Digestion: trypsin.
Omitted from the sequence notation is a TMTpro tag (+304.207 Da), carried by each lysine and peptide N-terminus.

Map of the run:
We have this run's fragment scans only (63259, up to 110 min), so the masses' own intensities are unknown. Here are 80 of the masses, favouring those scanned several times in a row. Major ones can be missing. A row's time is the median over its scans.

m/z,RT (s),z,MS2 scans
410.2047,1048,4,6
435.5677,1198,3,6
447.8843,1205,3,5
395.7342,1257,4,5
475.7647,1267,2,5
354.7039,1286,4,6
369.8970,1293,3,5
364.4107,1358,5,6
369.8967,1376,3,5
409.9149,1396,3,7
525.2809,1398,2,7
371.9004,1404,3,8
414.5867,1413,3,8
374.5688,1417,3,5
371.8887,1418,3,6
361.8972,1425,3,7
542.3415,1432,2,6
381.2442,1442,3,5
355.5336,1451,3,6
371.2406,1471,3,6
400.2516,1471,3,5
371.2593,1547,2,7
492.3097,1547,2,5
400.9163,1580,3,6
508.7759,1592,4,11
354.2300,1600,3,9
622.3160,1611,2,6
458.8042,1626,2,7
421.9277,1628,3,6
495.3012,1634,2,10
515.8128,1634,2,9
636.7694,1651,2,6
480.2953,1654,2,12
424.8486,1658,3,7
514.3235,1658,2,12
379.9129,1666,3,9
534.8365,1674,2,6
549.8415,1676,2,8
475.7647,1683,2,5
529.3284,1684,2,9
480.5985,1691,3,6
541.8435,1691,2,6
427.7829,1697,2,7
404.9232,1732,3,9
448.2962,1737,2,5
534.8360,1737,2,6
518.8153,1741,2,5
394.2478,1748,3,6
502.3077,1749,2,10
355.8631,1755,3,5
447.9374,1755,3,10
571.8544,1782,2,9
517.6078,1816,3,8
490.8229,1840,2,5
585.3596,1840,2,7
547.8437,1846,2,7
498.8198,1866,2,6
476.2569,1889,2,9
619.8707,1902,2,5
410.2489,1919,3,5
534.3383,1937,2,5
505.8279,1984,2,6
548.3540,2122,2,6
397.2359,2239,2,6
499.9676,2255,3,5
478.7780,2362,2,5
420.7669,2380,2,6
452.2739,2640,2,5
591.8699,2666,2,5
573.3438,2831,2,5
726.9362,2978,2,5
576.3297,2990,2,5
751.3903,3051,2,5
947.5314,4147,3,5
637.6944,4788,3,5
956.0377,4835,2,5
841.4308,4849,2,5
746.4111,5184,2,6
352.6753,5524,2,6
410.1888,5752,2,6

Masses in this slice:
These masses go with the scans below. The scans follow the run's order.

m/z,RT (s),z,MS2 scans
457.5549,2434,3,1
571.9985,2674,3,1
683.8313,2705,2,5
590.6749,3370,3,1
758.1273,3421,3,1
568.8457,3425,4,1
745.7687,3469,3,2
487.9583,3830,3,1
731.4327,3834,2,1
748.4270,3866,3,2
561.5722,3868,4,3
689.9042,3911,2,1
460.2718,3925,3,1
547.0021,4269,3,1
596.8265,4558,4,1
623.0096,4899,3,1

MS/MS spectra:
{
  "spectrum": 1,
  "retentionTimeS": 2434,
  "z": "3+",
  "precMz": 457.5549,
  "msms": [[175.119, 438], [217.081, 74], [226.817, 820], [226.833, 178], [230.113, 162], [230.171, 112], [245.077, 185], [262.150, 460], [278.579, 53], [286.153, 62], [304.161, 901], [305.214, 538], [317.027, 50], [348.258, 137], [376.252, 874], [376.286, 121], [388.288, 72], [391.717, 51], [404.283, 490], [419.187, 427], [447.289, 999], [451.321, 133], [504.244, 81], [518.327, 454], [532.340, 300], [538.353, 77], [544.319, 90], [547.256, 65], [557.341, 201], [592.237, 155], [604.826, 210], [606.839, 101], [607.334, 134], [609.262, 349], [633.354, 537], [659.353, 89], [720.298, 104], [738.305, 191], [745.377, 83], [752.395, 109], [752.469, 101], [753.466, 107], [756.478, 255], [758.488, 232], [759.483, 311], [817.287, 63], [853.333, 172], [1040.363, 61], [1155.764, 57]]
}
Likeliest peptide: AAADEW[Trp->Kynurenin]DER 0.90
Peak identities: 175.119 (y(1)), 217.081 (int DE-CO), 245.077 (int DE), 286.153 (y(2)-H2O), 304.161 (y(2)), 305.214 (whole tag), 348.258 (a(1)), 376.252 (b(1)), 419.187 (y(3)), 447.289 (b(2)), 518.327 (b(3)), 592.237 (y(4)-NH3), 609.262 (y(4)), 633.354 (b(4)), 720.298 (y(5)-H2O), 738.305 (y(5)), 853.333 (y(6))

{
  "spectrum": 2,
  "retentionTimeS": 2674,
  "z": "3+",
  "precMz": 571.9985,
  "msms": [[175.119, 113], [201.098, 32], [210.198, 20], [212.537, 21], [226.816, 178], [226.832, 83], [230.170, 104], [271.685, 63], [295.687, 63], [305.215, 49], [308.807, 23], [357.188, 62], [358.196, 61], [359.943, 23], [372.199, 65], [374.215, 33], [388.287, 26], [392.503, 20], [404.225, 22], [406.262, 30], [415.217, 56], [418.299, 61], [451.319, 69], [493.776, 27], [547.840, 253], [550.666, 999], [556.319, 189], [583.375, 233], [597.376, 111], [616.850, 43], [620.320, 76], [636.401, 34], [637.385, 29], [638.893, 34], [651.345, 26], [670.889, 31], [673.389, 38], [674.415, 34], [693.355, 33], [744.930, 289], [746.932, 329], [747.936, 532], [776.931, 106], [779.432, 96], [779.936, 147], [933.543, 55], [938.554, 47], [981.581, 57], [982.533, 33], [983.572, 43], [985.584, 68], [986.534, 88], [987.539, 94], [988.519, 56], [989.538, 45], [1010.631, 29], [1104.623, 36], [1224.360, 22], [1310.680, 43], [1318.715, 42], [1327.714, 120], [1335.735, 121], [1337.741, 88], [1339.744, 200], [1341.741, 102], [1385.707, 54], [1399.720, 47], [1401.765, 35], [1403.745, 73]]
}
Likeliest peptide: LEKDVM[Oxidation]AQR 0.90
Peak identities: 175.119 (y(1)), 305.215 (whole tag), 357.188 (y(3)-NH3), 374.215 (y(3)), 418.299 (b(1)), 547.840 (b(4)++), 550.666 (prec-CH4SO+++), 556.319 (y(5)-CH4SO), 597.376 (b(5)++), 620.320 (y(5)), 670.889 (b(6)++)

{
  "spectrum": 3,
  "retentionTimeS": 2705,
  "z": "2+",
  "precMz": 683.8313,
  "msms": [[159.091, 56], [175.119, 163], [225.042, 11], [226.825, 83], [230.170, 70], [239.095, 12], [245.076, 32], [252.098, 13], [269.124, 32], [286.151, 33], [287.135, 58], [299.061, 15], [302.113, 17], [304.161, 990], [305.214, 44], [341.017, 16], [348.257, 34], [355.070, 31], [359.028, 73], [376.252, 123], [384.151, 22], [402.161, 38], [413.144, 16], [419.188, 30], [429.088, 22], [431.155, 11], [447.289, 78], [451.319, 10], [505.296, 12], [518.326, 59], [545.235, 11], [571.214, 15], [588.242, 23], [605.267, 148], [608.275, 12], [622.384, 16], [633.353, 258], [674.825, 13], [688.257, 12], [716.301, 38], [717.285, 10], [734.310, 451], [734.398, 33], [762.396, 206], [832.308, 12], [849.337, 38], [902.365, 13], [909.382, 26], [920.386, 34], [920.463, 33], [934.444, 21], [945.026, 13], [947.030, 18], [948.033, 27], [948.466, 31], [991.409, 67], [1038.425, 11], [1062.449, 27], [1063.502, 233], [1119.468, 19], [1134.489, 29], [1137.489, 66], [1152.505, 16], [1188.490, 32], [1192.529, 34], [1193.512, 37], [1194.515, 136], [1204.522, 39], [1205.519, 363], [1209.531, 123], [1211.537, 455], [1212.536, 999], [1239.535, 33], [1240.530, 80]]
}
Against scan 1, this peptide measures about 3.99 Da lighter. Recurring here: scan 1's b(1), b(2), b(3), b(4), y(1), y(2) and y(3). Shifted by that mass: that scan's y(4) to 605.267, y(5) to 734.310, y(6) to 849.337.
Likeliest peptide: AAADEWDER 0.99
Peak identities: 159.091 (immonium W), 175.119 (y(1)), 245.076 (int DE), 286.151 (y(2)-H2O), 287.135 (y(2)-NH3), 302.113 (int WD), 304.161 (y(2)), 305.214 (whole tag), 348.257 (a(1)), 376.252 (b(1)), 402.161 (y(3)-NH3), 413.144 (int DEW-H2O), 419.188 (y(3)), 431.155 (int DEW), 447.289 (b(2)), 518.326 (b(3)), 588.242 (y(4)-NH3), 605.267 (y(4)), 633.353 (b(4)), 674.825 (prec-H2O++), 716.301 (y(5)-H2O), 717.285 (y(5)-NH3), 734.310 (y(5)), 734.398 (a(5)), 762.396 (b(5)), 832.308 (y(6)-NH3), 849.337 (y(6)), 902.365 (y(7)-H2O), 948.466 (b(6)), 991.409 (y(8)), 1063.502 (b(7))

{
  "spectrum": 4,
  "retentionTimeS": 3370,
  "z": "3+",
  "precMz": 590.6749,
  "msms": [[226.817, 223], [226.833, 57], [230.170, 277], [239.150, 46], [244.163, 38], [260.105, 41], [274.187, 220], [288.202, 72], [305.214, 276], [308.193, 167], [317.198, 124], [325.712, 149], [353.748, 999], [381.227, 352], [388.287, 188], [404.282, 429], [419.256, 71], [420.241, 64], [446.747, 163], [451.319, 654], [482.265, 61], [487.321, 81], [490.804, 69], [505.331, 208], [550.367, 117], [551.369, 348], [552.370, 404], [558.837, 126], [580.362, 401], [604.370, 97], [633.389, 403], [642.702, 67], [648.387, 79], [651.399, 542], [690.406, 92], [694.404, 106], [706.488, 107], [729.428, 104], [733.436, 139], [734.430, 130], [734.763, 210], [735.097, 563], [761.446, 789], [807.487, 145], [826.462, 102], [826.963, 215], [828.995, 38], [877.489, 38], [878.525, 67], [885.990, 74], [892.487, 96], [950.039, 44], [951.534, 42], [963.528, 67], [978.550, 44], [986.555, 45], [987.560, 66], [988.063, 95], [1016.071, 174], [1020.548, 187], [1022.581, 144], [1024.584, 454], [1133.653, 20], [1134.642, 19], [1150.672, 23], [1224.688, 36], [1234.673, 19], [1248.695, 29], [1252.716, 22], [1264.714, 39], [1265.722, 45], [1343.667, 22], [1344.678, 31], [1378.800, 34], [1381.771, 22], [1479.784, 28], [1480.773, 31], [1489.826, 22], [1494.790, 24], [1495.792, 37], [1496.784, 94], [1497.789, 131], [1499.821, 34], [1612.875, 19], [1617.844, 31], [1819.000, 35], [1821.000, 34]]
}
Likeliest peptide: VTQQMAGVAEK 0.99
Peak identities: 260.105 (int MAG), 305.214 (whole tag), 317.198 (y(3)-H2O++), 404.282 (b(1)), 451.319 (y(1)), 487.321 (b(2)-H2O), 505.331 (b(2)), 580.362 (y(2)), 633.389 (b(3)), 651.399 (y(3)), 733.436 (y(4)-NH3), 761.446 (b(4)), 807.487 (y(5)), 878.525 (y(6)), 892.487 (b(5)), 963.528 (b(6)), 1020.548 (b(7))

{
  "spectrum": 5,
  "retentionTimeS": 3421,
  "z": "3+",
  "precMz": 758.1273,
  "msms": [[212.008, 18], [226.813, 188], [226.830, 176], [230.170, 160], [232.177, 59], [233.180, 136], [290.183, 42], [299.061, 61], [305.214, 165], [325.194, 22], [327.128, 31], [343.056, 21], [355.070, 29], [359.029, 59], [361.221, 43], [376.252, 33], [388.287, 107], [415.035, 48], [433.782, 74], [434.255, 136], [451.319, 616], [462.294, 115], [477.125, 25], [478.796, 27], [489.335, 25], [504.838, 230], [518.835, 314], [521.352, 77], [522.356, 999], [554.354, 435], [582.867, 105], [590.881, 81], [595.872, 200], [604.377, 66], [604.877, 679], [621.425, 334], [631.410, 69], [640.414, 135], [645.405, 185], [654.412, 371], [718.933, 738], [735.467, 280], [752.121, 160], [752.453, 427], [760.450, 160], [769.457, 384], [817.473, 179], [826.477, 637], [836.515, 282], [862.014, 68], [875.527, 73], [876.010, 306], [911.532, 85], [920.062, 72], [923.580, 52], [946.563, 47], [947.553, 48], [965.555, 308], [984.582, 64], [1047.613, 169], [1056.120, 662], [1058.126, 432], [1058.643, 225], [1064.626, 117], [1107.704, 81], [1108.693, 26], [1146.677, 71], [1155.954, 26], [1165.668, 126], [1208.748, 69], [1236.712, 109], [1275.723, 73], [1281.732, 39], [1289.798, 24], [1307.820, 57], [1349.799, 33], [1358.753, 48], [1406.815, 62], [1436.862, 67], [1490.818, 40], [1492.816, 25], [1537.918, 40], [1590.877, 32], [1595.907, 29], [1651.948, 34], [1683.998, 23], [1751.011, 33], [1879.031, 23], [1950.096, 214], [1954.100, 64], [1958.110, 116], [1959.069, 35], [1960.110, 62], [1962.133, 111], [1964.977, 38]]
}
Likeliest peptide: EKGIATVETNVAK 0.99
Peak identities: 305.214 (whole tag), 433.782 (b(2)++), 434.255 (b(1)), 451.319 (y(1)), 462.294 (b(3)++), 518.835 (b(4)++), 522.356 (y(2)), 554.354 (b(5)++), 595.872 (b(6)-H2O++), 604.877 (b(6)++), 621.425 (y(3)), 645.405 (b(7)-H2O++), 654.412 (b(7)++), 718.933 (b(8)++), 735.467 (y(4)), 752.121 (prec-H2O+++), 752.453 (prec-NH3+++), 760.450 (b(9)-H2O++), 769.457 (b(9)++), 817.473 (b(10)-H2O++), 826.477 (b(10)++), 836.515 (y(5)), 876.010 (b(11)++), 911.532 (b(12)++), 920.062 (y(12)++), 923.580 (b(3)), 947.553 (y(6)-H2O), 965.555 (y(6)), 1064.626 (y(7)), 1107.704 (b(5)), 1165.668 (y(8)), 1208.748 (b(6)), 1236.712 (y(9)), 1289.798 (b(7)-H2O), 1307.820 (b(7)), 1349.799 (y(10)), 1406.815 (y(11)), 1436.862 (b(8)), 1537.918 (b(9)), 1651.948 (b(10)), 1751.011 (b(11))

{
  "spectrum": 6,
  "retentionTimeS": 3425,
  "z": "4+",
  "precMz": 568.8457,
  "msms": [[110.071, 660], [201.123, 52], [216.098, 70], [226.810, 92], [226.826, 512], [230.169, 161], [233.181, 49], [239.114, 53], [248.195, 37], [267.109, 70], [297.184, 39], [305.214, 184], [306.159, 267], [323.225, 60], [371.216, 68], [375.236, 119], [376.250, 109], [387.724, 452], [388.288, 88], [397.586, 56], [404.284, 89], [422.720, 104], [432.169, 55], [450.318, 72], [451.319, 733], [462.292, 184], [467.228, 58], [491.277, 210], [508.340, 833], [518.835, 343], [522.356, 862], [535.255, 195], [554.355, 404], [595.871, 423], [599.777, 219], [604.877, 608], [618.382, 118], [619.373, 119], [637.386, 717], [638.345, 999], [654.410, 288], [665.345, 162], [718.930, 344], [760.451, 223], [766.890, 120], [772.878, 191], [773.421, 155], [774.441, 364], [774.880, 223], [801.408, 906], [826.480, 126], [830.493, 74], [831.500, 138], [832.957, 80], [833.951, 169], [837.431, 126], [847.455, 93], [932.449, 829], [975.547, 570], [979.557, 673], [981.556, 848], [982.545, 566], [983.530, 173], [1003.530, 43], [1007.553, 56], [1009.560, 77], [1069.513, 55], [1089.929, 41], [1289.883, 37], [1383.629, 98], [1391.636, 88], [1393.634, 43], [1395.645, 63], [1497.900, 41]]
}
The same neutral mass as scan 5, in a different charge state and at about the same time. Recurring here: that scan's b(4)++, b(5)++, b(6)++, b(7)++, b(8)++, b(10)++, y(1) and y(2).
Likeliest peptide: EKGIATVETNVAK 0.98
Peak identities: 305.214 (whole tag), 451.319 (y(1)), 462.292 (b(3)++), 518.835 (b(4)++), 522.356 (y(2)), 554.355 (b(5)++), 595.871 (b(6)-H2O++), 604.877 (b(6)++), 654.410 (b(7)++), 718.930 (b(8)++), 760.451 (b(9)-H2O++), 826.480 (b(10)++)
Likely also present: AFDYMHEGK, 3+, precursor 569.30. Ions: 508.340 (y(2)), 637.386 (y(3)), 638.345 (b(3)), 774.441 (y(4)), 801.408 (b(4)), 932.449 (b(5)), 1069.513 (b(6))

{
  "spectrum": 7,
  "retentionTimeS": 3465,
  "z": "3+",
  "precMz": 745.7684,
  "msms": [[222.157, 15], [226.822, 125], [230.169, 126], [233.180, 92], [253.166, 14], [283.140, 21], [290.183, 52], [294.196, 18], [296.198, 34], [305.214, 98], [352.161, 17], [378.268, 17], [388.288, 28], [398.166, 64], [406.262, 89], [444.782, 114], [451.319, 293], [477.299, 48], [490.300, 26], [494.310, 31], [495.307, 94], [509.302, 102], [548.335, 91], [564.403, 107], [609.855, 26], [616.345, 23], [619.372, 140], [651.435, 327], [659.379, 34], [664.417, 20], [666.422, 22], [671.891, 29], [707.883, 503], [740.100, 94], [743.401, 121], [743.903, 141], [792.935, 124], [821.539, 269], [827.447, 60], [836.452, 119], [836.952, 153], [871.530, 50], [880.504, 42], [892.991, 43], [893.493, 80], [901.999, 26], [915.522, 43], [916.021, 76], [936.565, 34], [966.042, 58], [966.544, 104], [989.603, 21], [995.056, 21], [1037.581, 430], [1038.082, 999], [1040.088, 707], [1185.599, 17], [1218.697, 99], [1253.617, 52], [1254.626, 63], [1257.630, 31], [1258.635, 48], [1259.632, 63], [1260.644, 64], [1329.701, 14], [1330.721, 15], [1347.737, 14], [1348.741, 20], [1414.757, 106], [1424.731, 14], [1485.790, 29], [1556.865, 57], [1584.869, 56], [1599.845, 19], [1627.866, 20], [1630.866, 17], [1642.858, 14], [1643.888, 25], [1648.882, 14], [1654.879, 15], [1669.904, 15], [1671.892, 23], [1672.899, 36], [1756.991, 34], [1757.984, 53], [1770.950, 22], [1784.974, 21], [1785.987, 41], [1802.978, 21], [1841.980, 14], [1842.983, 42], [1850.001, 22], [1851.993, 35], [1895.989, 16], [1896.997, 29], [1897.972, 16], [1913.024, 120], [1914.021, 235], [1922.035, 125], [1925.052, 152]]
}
Likeliest peptide: TAAAIREPGGADAVSLK 0.99
Peak identities: 283.140 (int PGGA), 305.214 (whole tag), 378.268 (a(1)), 398.166 (int PGGAD), 406.262 (b(1)), 444.782 (b(6)++), 451.319 (y(1)), 477.299 (b(2)), 509.302 (b(7)++), 548.335 (b(3)), 564.403 (y(2)), 609.855 (y(10)++), 619.372 (b(4)), 651.435 (y(3)), 707.883 (b(12)++), 740.100 (prec-NH3+++), 743.401 (b(13)++), 743.903 (b(13)++ 13C), 792.935 (b(14)++), 821.539 (y(5)), 827.447 (b(15)-H2O++), 836.452 (b(15)++), 836.952 (b(15)++ 13C), 871.530 (b(6)-NH3), 892.991 (b(16)++), 893.493 (b(16)++ 13C), 915.522 (y(16)++), 916.021 (y(16)++ 13C), 936.565 (y(6)), 1218.697 (y(10)), 1330.721 (y(11)-NH3), 1347.737 (y(11)), 1348.741 (y(11) 13C), 1414.757 (b(12)), 1485.790 (b(13)), 1556.865 (a(14)), 1584.869 (b(14)), 1654.879 (b(15)-NH3), 1671.892 (b(15)), 1672.899 (b(15) 13C), 1756.991 (a(16)), 1757.984 (a(16) 13C), 1784.974 (b(16)), 1785.987 (b(16) 13C)

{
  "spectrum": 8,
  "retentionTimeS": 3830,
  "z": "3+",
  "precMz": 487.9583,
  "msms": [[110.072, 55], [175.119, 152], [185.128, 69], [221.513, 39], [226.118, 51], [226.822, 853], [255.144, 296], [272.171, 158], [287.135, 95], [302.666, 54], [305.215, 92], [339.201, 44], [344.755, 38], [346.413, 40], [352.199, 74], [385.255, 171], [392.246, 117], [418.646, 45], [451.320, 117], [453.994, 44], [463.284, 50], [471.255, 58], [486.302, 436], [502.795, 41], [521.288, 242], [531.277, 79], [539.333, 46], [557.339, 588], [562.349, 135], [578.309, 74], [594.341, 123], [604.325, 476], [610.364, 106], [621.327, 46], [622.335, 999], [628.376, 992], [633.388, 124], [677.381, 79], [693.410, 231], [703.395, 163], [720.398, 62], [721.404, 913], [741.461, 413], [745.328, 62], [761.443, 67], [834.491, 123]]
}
Likeliest peptide: SETVIAATLPR 0.99
Peak identities: 175.119 (y(1)), 185.128 (int IA), 255.144 (y(2)-NH3), 272.171 (y(2)), 305.215 (whole tag), 385.255 (y(3)), 392.246 (b(1)), 486.302 (y(4)), 521.288 (b(2)), 539.333 (y(5)-H2O), 557.339 (y(5)), 594.341 (a(3)), 604.325 (b(3)-H2O), 610.364 (y(6)-H2O), 622.335 (b(3)), 628.376 (y(6)), 693.410 (a(4)), 703.395 (b(4)-H2O), 721.404 (b(4)), 741.461 (y(7)), 834.491 (b(5))

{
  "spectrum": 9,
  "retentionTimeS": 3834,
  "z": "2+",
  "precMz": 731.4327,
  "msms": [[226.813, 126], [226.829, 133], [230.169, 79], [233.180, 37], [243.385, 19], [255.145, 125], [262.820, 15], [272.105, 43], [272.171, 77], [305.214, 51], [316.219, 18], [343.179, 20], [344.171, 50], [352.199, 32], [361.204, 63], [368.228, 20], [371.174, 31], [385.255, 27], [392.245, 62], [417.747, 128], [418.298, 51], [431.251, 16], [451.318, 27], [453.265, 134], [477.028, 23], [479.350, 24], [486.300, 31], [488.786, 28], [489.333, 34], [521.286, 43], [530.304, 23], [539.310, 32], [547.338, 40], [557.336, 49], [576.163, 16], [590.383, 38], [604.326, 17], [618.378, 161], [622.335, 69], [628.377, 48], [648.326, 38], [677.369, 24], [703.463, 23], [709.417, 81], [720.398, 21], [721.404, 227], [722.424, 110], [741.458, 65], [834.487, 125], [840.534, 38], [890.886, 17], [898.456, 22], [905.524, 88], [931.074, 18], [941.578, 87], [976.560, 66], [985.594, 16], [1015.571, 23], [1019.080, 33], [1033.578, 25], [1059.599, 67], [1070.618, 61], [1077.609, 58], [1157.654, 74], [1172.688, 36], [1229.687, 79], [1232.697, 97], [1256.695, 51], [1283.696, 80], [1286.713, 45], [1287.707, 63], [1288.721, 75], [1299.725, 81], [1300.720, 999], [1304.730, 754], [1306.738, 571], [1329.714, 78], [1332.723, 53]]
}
Same neutral mass as scan 8, at another charge and at about the same time. The peaks in common include scan 8's b(4), b(5), y(2), y(3), y(4), y(5), y(6) and y(7).
Likeliest peptide: SETVIAATLPR 0.99
Peak identities: 255.145 (y(2)-NH3), 272.171 (y(2)), 305.214 (whole tag), 368.228 (y(3)-NH3), 385.255 (y(3)), 392.245 (b(1)), 486.300 (y(4)), 521.286 (b(2)), 557.336 (y(5)), 604.326 (b(3)-H2O), 622.335 (b(3)), 628.377 (y(6)), 721.404 (b(4)), 722.424 (prec-H2O++), 741.458 (y(7)), 834.487 (b(5)), 840.534 (y(8)), 905.524 (b(6)), 941.578 (y(9)), 976.560 (b(7)), 1059.599 (b(8)-H2O), 1070.618 (y(10)), 1077.609 (b(8)), 1172.688 (b(9)-H2O)

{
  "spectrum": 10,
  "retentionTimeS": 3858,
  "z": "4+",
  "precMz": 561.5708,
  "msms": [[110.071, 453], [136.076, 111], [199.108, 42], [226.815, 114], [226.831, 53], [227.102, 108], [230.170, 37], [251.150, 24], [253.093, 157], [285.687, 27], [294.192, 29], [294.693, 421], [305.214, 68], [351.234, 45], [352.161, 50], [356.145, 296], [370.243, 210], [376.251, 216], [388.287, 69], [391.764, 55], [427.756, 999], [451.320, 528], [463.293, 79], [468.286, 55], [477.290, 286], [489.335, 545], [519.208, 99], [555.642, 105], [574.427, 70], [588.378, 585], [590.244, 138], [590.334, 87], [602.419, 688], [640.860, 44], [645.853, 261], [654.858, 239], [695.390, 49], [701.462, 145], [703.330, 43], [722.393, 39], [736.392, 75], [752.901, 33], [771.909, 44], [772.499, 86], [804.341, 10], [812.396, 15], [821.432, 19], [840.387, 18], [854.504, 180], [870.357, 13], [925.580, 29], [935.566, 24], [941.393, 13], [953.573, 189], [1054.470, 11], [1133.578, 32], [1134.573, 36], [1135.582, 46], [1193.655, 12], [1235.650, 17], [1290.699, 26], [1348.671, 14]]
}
Likeliest peptide: ALIHDVPEEYAIHK 0.99
Peak identities: 110.071 (immonium H), 136.076 (immonium Y), 199.108 (int PE-CO), 227.102 (int PE), 251.150 (int IH), 253.093 (int HD), 294.693 (y(2)++), 305.214 (whole tag), 351.234 (y(3)++), 352.161 (int HDV), 356.145 (int PEE), 370.243 (b(4)++), 376.251 (b(1)), 427.756 (b(5)++), 451.320 (y(1)), 468.286 (y(5)++), 477.290 (b(6)++), 489.335 (b(2)), 519.208 (int PEEY), 574.427 (a(3)), 588.378 (y(2)), 590.244 (int PEEYA), 590.334 (b(8)++), 602.419 (b(3)), 645.853 (y(8)++), 654.858 (b(9)++), 695.390 (y(9)++), 701.462 (y(3)), 703.330 (int PEEYAI), 736.392 (b(10)++), 752.901 (y(10)++), 771.909 (b(11)++), 772.499 (y(4)), 821.432 (y(11)++), 854.504 (b(5)), 925.580 (a(6)), 935.566 (y(5)), 953.573 (b(6)), 1193.655 (y(7)), 1290.699 (y(8))

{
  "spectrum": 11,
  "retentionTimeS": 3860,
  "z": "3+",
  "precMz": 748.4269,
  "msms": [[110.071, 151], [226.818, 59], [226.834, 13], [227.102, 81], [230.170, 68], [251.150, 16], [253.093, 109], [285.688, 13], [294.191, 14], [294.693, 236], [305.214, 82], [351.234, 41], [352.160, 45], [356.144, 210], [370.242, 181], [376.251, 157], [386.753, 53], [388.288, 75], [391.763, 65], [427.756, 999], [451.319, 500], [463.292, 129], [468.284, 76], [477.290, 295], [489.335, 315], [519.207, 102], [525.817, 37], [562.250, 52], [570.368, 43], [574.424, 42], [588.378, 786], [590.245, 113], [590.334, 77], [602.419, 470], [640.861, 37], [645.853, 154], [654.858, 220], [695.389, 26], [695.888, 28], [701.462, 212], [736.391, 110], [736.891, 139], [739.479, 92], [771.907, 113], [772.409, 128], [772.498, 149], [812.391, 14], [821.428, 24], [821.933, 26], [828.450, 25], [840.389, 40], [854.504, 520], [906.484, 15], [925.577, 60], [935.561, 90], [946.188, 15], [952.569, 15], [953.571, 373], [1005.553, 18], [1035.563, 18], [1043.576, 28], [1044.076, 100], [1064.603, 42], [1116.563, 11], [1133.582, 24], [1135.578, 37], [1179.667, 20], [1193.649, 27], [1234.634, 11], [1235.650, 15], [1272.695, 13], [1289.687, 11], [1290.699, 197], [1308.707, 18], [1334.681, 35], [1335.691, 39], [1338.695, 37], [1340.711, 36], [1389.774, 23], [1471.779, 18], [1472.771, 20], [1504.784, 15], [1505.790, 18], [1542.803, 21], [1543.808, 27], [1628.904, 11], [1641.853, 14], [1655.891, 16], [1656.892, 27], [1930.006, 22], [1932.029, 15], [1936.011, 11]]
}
Same neutral mass as scan 10, at another charge and at about the same time. Recurring here: that scan's y(4), y(5), y(5)++, y(7), y(8), y(8)++, y(9)++ and y(11)++.
Likeliest peptide: ALIHDVPEEYAIHK 0.99
Peak identities: 110.071 (immonium H), 227.102 (int PE), 251.150 (int IH), 253.093 (int HD), 294.693 (y(2)++), 305.214 (whole tag), 351.234 (y(3)++), 352.160 (int HDV), 356.144 (int PEE), 370.242 (b(4)++), 376.251 (b(1)), 386.753 (y(4)++), 427.756 (b(5)++), 451.319 (y(1)), 468.284 (y(5)++), 477.290 (b(6)++), 489.335 (b(2)), 519.207 (int PEEY), 525.817 (b(7)++), 570.368 (y(2)-H2O), 574.424 (a(3)), 588.378 (y(2)), 590.245 (int PEEYA), 590.334 (b(8)++), 602.419 (b(3)), 645.853 (y(8)++), 654.858 (b(9)++), 695.389 (y(9)++), 695.888 (y(9)++ 13C), 701.462 (y(3)), 736.391 (b(10)++), 736.891 (b(10)++ 13C), 739.479 (b(4)), 771.907 (b(11)++), 772.409 (b(11)++ 13C), 772.498 (y(4)), 821.428 (y(11)++), 821.933 (y(11)++ 13C), 828.450 (b(12)++), 854.504 (b(5)), 925.577 (a(6)), 935.561 (y(5)), 953.571 (b(6)), 1064.603 (y(6)), 1179.667 (b(8)), 1193.649 (y(7)), 1272.695 (y(8)-H2O), 1290.699 (y(8)), 1308.707 (b(9)), 1389.774 (y(9)), 1471.779 (b(10)), 1472.771 (b(10) 13C), 1504.784 (y(10)), 1505.790 (y(10) 13C), 1542.803 (b(11)), 1543.808 (b(11) 13C), 1641.853 (y(11)), 1655.891 (b(12)), 1656.892 (b(12) 13C)

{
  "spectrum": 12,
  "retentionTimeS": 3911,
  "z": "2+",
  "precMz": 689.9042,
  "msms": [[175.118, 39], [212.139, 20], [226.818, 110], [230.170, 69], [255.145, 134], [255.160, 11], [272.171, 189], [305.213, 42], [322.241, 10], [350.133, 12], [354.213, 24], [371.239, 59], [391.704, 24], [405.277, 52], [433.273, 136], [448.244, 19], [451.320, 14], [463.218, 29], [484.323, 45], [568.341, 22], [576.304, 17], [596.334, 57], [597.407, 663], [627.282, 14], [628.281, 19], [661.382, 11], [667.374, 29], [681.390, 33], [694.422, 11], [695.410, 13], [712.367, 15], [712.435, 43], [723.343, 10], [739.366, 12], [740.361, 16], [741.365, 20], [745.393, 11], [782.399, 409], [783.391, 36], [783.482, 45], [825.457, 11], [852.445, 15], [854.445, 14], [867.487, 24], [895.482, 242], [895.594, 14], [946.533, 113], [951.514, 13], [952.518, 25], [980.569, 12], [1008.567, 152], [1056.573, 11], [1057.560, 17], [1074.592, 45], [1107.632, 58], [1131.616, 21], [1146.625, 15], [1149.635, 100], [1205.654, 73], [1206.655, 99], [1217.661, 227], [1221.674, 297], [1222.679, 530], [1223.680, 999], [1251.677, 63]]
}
Likeliest peptide: QYADIIVPR 0.99
Peak identities: 175.118 (y(1)), 255.145 (y(2)-NH3), 272.171 (y(2)), 305.213 (whole tag), 350.133 (int YAD), 354.213 (y(3)-NH3), 371.239 (y(3)), 405.277 (a(1)), 433.273 (b(1)), 463.218 (int YADI), 484.323 (y(4)), 568.341 (a(2)), 596.334 (b(2)), 597.407 (y(5)), 667.374 (b(3)), 681.390 (prec-NH3++), 694.422 (y(6)-H2O), 695.410 (y(6)-NH3), 712.435 (y(6)), 782.399 (b(4)), 867.487 (a(5)), 895.482 (b(5)), 946.533 (y(8)), 980.569 (a(6)), 1008.567 (b(6)), 1107.632 (b(7))

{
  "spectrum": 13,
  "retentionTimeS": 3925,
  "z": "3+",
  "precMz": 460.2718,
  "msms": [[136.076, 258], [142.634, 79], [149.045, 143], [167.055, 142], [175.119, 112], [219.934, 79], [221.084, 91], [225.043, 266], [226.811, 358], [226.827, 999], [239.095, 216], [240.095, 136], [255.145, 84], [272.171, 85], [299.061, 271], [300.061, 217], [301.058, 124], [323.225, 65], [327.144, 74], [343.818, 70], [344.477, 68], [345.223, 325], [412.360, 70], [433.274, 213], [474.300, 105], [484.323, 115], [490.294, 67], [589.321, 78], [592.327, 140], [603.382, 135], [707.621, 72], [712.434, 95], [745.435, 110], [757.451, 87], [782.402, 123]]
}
Same neutral mass as scan 12, at another charge and at about the same time. The peaks in common include that scan's b(1), b(4), y(1), y(2), y(4) and y(6).
Likeliest peptide: QYADIIVPR 0.99
Peak identities: 136.076 (immonium Y), 175.119 (y(1)), 255.145 (y(2)-NH3), 272.171 (y(2)), 433.274 (b(1)), 484.323 (y(4)), 712.434 (y(6)), 782.402 (b(4))

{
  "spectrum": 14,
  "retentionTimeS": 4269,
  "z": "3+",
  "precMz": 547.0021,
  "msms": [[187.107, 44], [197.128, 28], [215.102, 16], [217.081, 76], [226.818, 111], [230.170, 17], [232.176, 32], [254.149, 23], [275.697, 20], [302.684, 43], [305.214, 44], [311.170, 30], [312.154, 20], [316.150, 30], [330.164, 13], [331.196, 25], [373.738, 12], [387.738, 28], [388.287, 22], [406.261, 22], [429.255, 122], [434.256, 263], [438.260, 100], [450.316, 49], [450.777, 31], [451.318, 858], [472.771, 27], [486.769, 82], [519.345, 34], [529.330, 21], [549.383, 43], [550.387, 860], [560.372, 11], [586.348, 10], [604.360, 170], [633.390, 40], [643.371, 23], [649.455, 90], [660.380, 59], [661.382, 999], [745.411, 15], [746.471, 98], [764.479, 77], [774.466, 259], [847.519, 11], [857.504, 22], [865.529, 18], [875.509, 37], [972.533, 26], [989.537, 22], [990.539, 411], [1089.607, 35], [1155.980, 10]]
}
Likeliest peptide: EIGGLTDVVK 0.99
Peak identities: 187.107 (int DV-CO), 215.102 (int DV), 217.081 (int TD), 275.697 (y(2)++), 305.214 (whole tag), 312.154 (int LTD-H2O), 316.150 (int TDV), 330.164 (int LTD), 373.738 (y(4)-H2O++), 406.261 (a(1)), 434.256 (b(1)), 451.318 (y(1)), 519.345 (a(2)), 529.330 (b(2)-H2O), 550.387 (y(2)), 586.348 (b(3)-H2O), 604.360 (b(3)), 633.390 (a(4)), 643.371 (b(4)-H2O), 649.455 (y(3)), 661.382 (b(4)), 746.471 (y(4)-H2O), 764.479 (y(4)), 774.466 (b(5)), 847.519 (y(5)-H2O), 857.504 (b(6)-H2O), 865.529 (y(5)), 875.509 (b(6)), 972.533 (b(7)-H2O), 990.539 (b(7)), 1089.607 (b(8))

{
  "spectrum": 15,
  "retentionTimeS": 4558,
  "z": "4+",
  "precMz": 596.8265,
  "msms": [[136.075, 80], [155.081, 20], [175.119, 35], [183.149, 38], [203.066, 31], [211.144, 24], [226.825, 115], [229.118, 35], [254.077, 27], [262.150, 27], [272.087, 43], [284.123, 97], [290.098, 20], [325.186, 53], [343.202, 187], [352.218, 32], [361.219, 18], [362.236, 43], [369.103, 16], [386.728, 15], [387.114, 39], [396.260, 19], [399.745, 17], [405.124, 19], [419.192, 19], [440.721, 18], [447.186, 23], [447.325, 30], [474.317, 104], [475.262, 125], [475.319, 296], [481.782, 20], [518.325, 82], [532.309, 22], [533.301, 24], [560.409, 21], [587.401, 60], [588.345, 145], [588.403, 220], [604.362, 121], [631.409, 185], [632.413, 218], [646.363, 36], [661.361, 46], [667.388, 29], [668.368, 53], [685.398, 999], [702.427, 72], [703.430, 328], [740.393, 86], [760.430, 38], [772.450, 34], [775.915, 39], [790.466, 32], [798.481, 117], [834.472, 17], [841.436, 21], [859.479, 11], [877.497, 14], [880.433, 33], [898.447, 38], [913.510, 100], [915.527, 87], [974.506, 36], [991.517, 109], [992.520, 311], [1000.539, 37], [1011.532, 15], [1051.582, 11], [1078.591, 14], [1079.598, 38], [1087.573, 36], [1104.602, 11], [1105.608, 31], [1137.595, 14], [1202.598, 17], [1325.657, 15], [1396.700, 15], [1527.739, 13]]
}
Likeliest peptide: VEAVMAGMDITPEREK 0.90
Peak identities: 481.782 (y(5)++), 532.309 (y(6)++), 604.362 (b(3)), 646.363 (y(8)++), 703.430 (b(4)), 740.393 (y(10)++), 775.915 (y(11)++), 834.472 (b(5)), 841.436 (y(12)++)

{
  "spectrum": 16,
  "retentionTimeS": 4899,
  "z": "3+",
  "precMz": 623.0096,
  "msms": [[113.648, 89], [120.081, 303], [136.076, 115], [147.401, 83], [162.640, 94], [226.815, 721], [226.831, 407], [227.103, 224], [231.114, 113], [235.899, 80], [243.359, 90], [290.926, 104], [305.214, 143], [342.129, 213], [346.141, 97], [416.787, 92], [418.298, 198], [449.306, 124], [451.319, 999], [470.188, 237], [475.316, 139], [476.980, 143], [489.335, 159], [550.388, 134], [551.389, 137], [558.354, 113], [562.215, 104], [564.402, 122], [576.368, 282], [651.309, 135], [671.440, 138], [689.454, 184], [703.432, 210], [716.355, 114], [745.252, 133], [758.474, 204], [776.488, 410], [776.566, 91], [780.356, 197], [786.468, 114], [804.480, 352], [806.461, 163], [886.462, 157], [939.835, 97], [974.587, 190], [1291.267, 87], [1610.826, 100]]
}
Likeliest peptide: LGLDTLGIETVERM[Oxidation] 0.99
Peak identities: 305.214 (whole tag), 418.298 (b(1)), 475.316 (b(2)), 651.309 (y(5)), 703.432 (b(4)), 716.355 (y(13)-H2O++), 776.488 (a(5)), 780.356 (y(6)), 786.468 (b(5)-H2O), 804.480 (b(5)), 886.462 (y(8)-CH4SO), 974.587 (b(7))

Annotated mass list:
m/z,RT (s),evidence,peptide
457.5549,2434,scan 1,AAADEW[Trp->Kynurenin]DER
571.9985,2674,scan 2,LEKDVM[Oxidation]AQR
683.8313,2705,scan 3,AAADEWDER
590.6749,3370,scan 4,VTQQMAGVAEK
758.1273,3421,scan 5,EKGIATVETNVAK
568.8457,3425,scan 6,EKGIATVETNVAK
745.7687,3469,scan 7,TAAAIREPGGADAVSLK
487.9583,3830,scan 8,SETVIAATLPR
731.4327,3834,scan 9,SETVIAATLPR
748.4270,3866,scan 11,ALIHDVPEEYAIHK
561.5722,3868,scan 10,ALIHDVPEEYAIHK
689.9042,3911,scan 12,QYADIIVPR
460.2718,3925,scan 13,QYADIIVPR
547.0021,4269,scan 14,EIGGLTDVVK
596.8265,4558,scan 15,VEAVMAGMDITPEREK
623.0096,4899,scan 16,LGLDTLGIETVERM[Oxidation]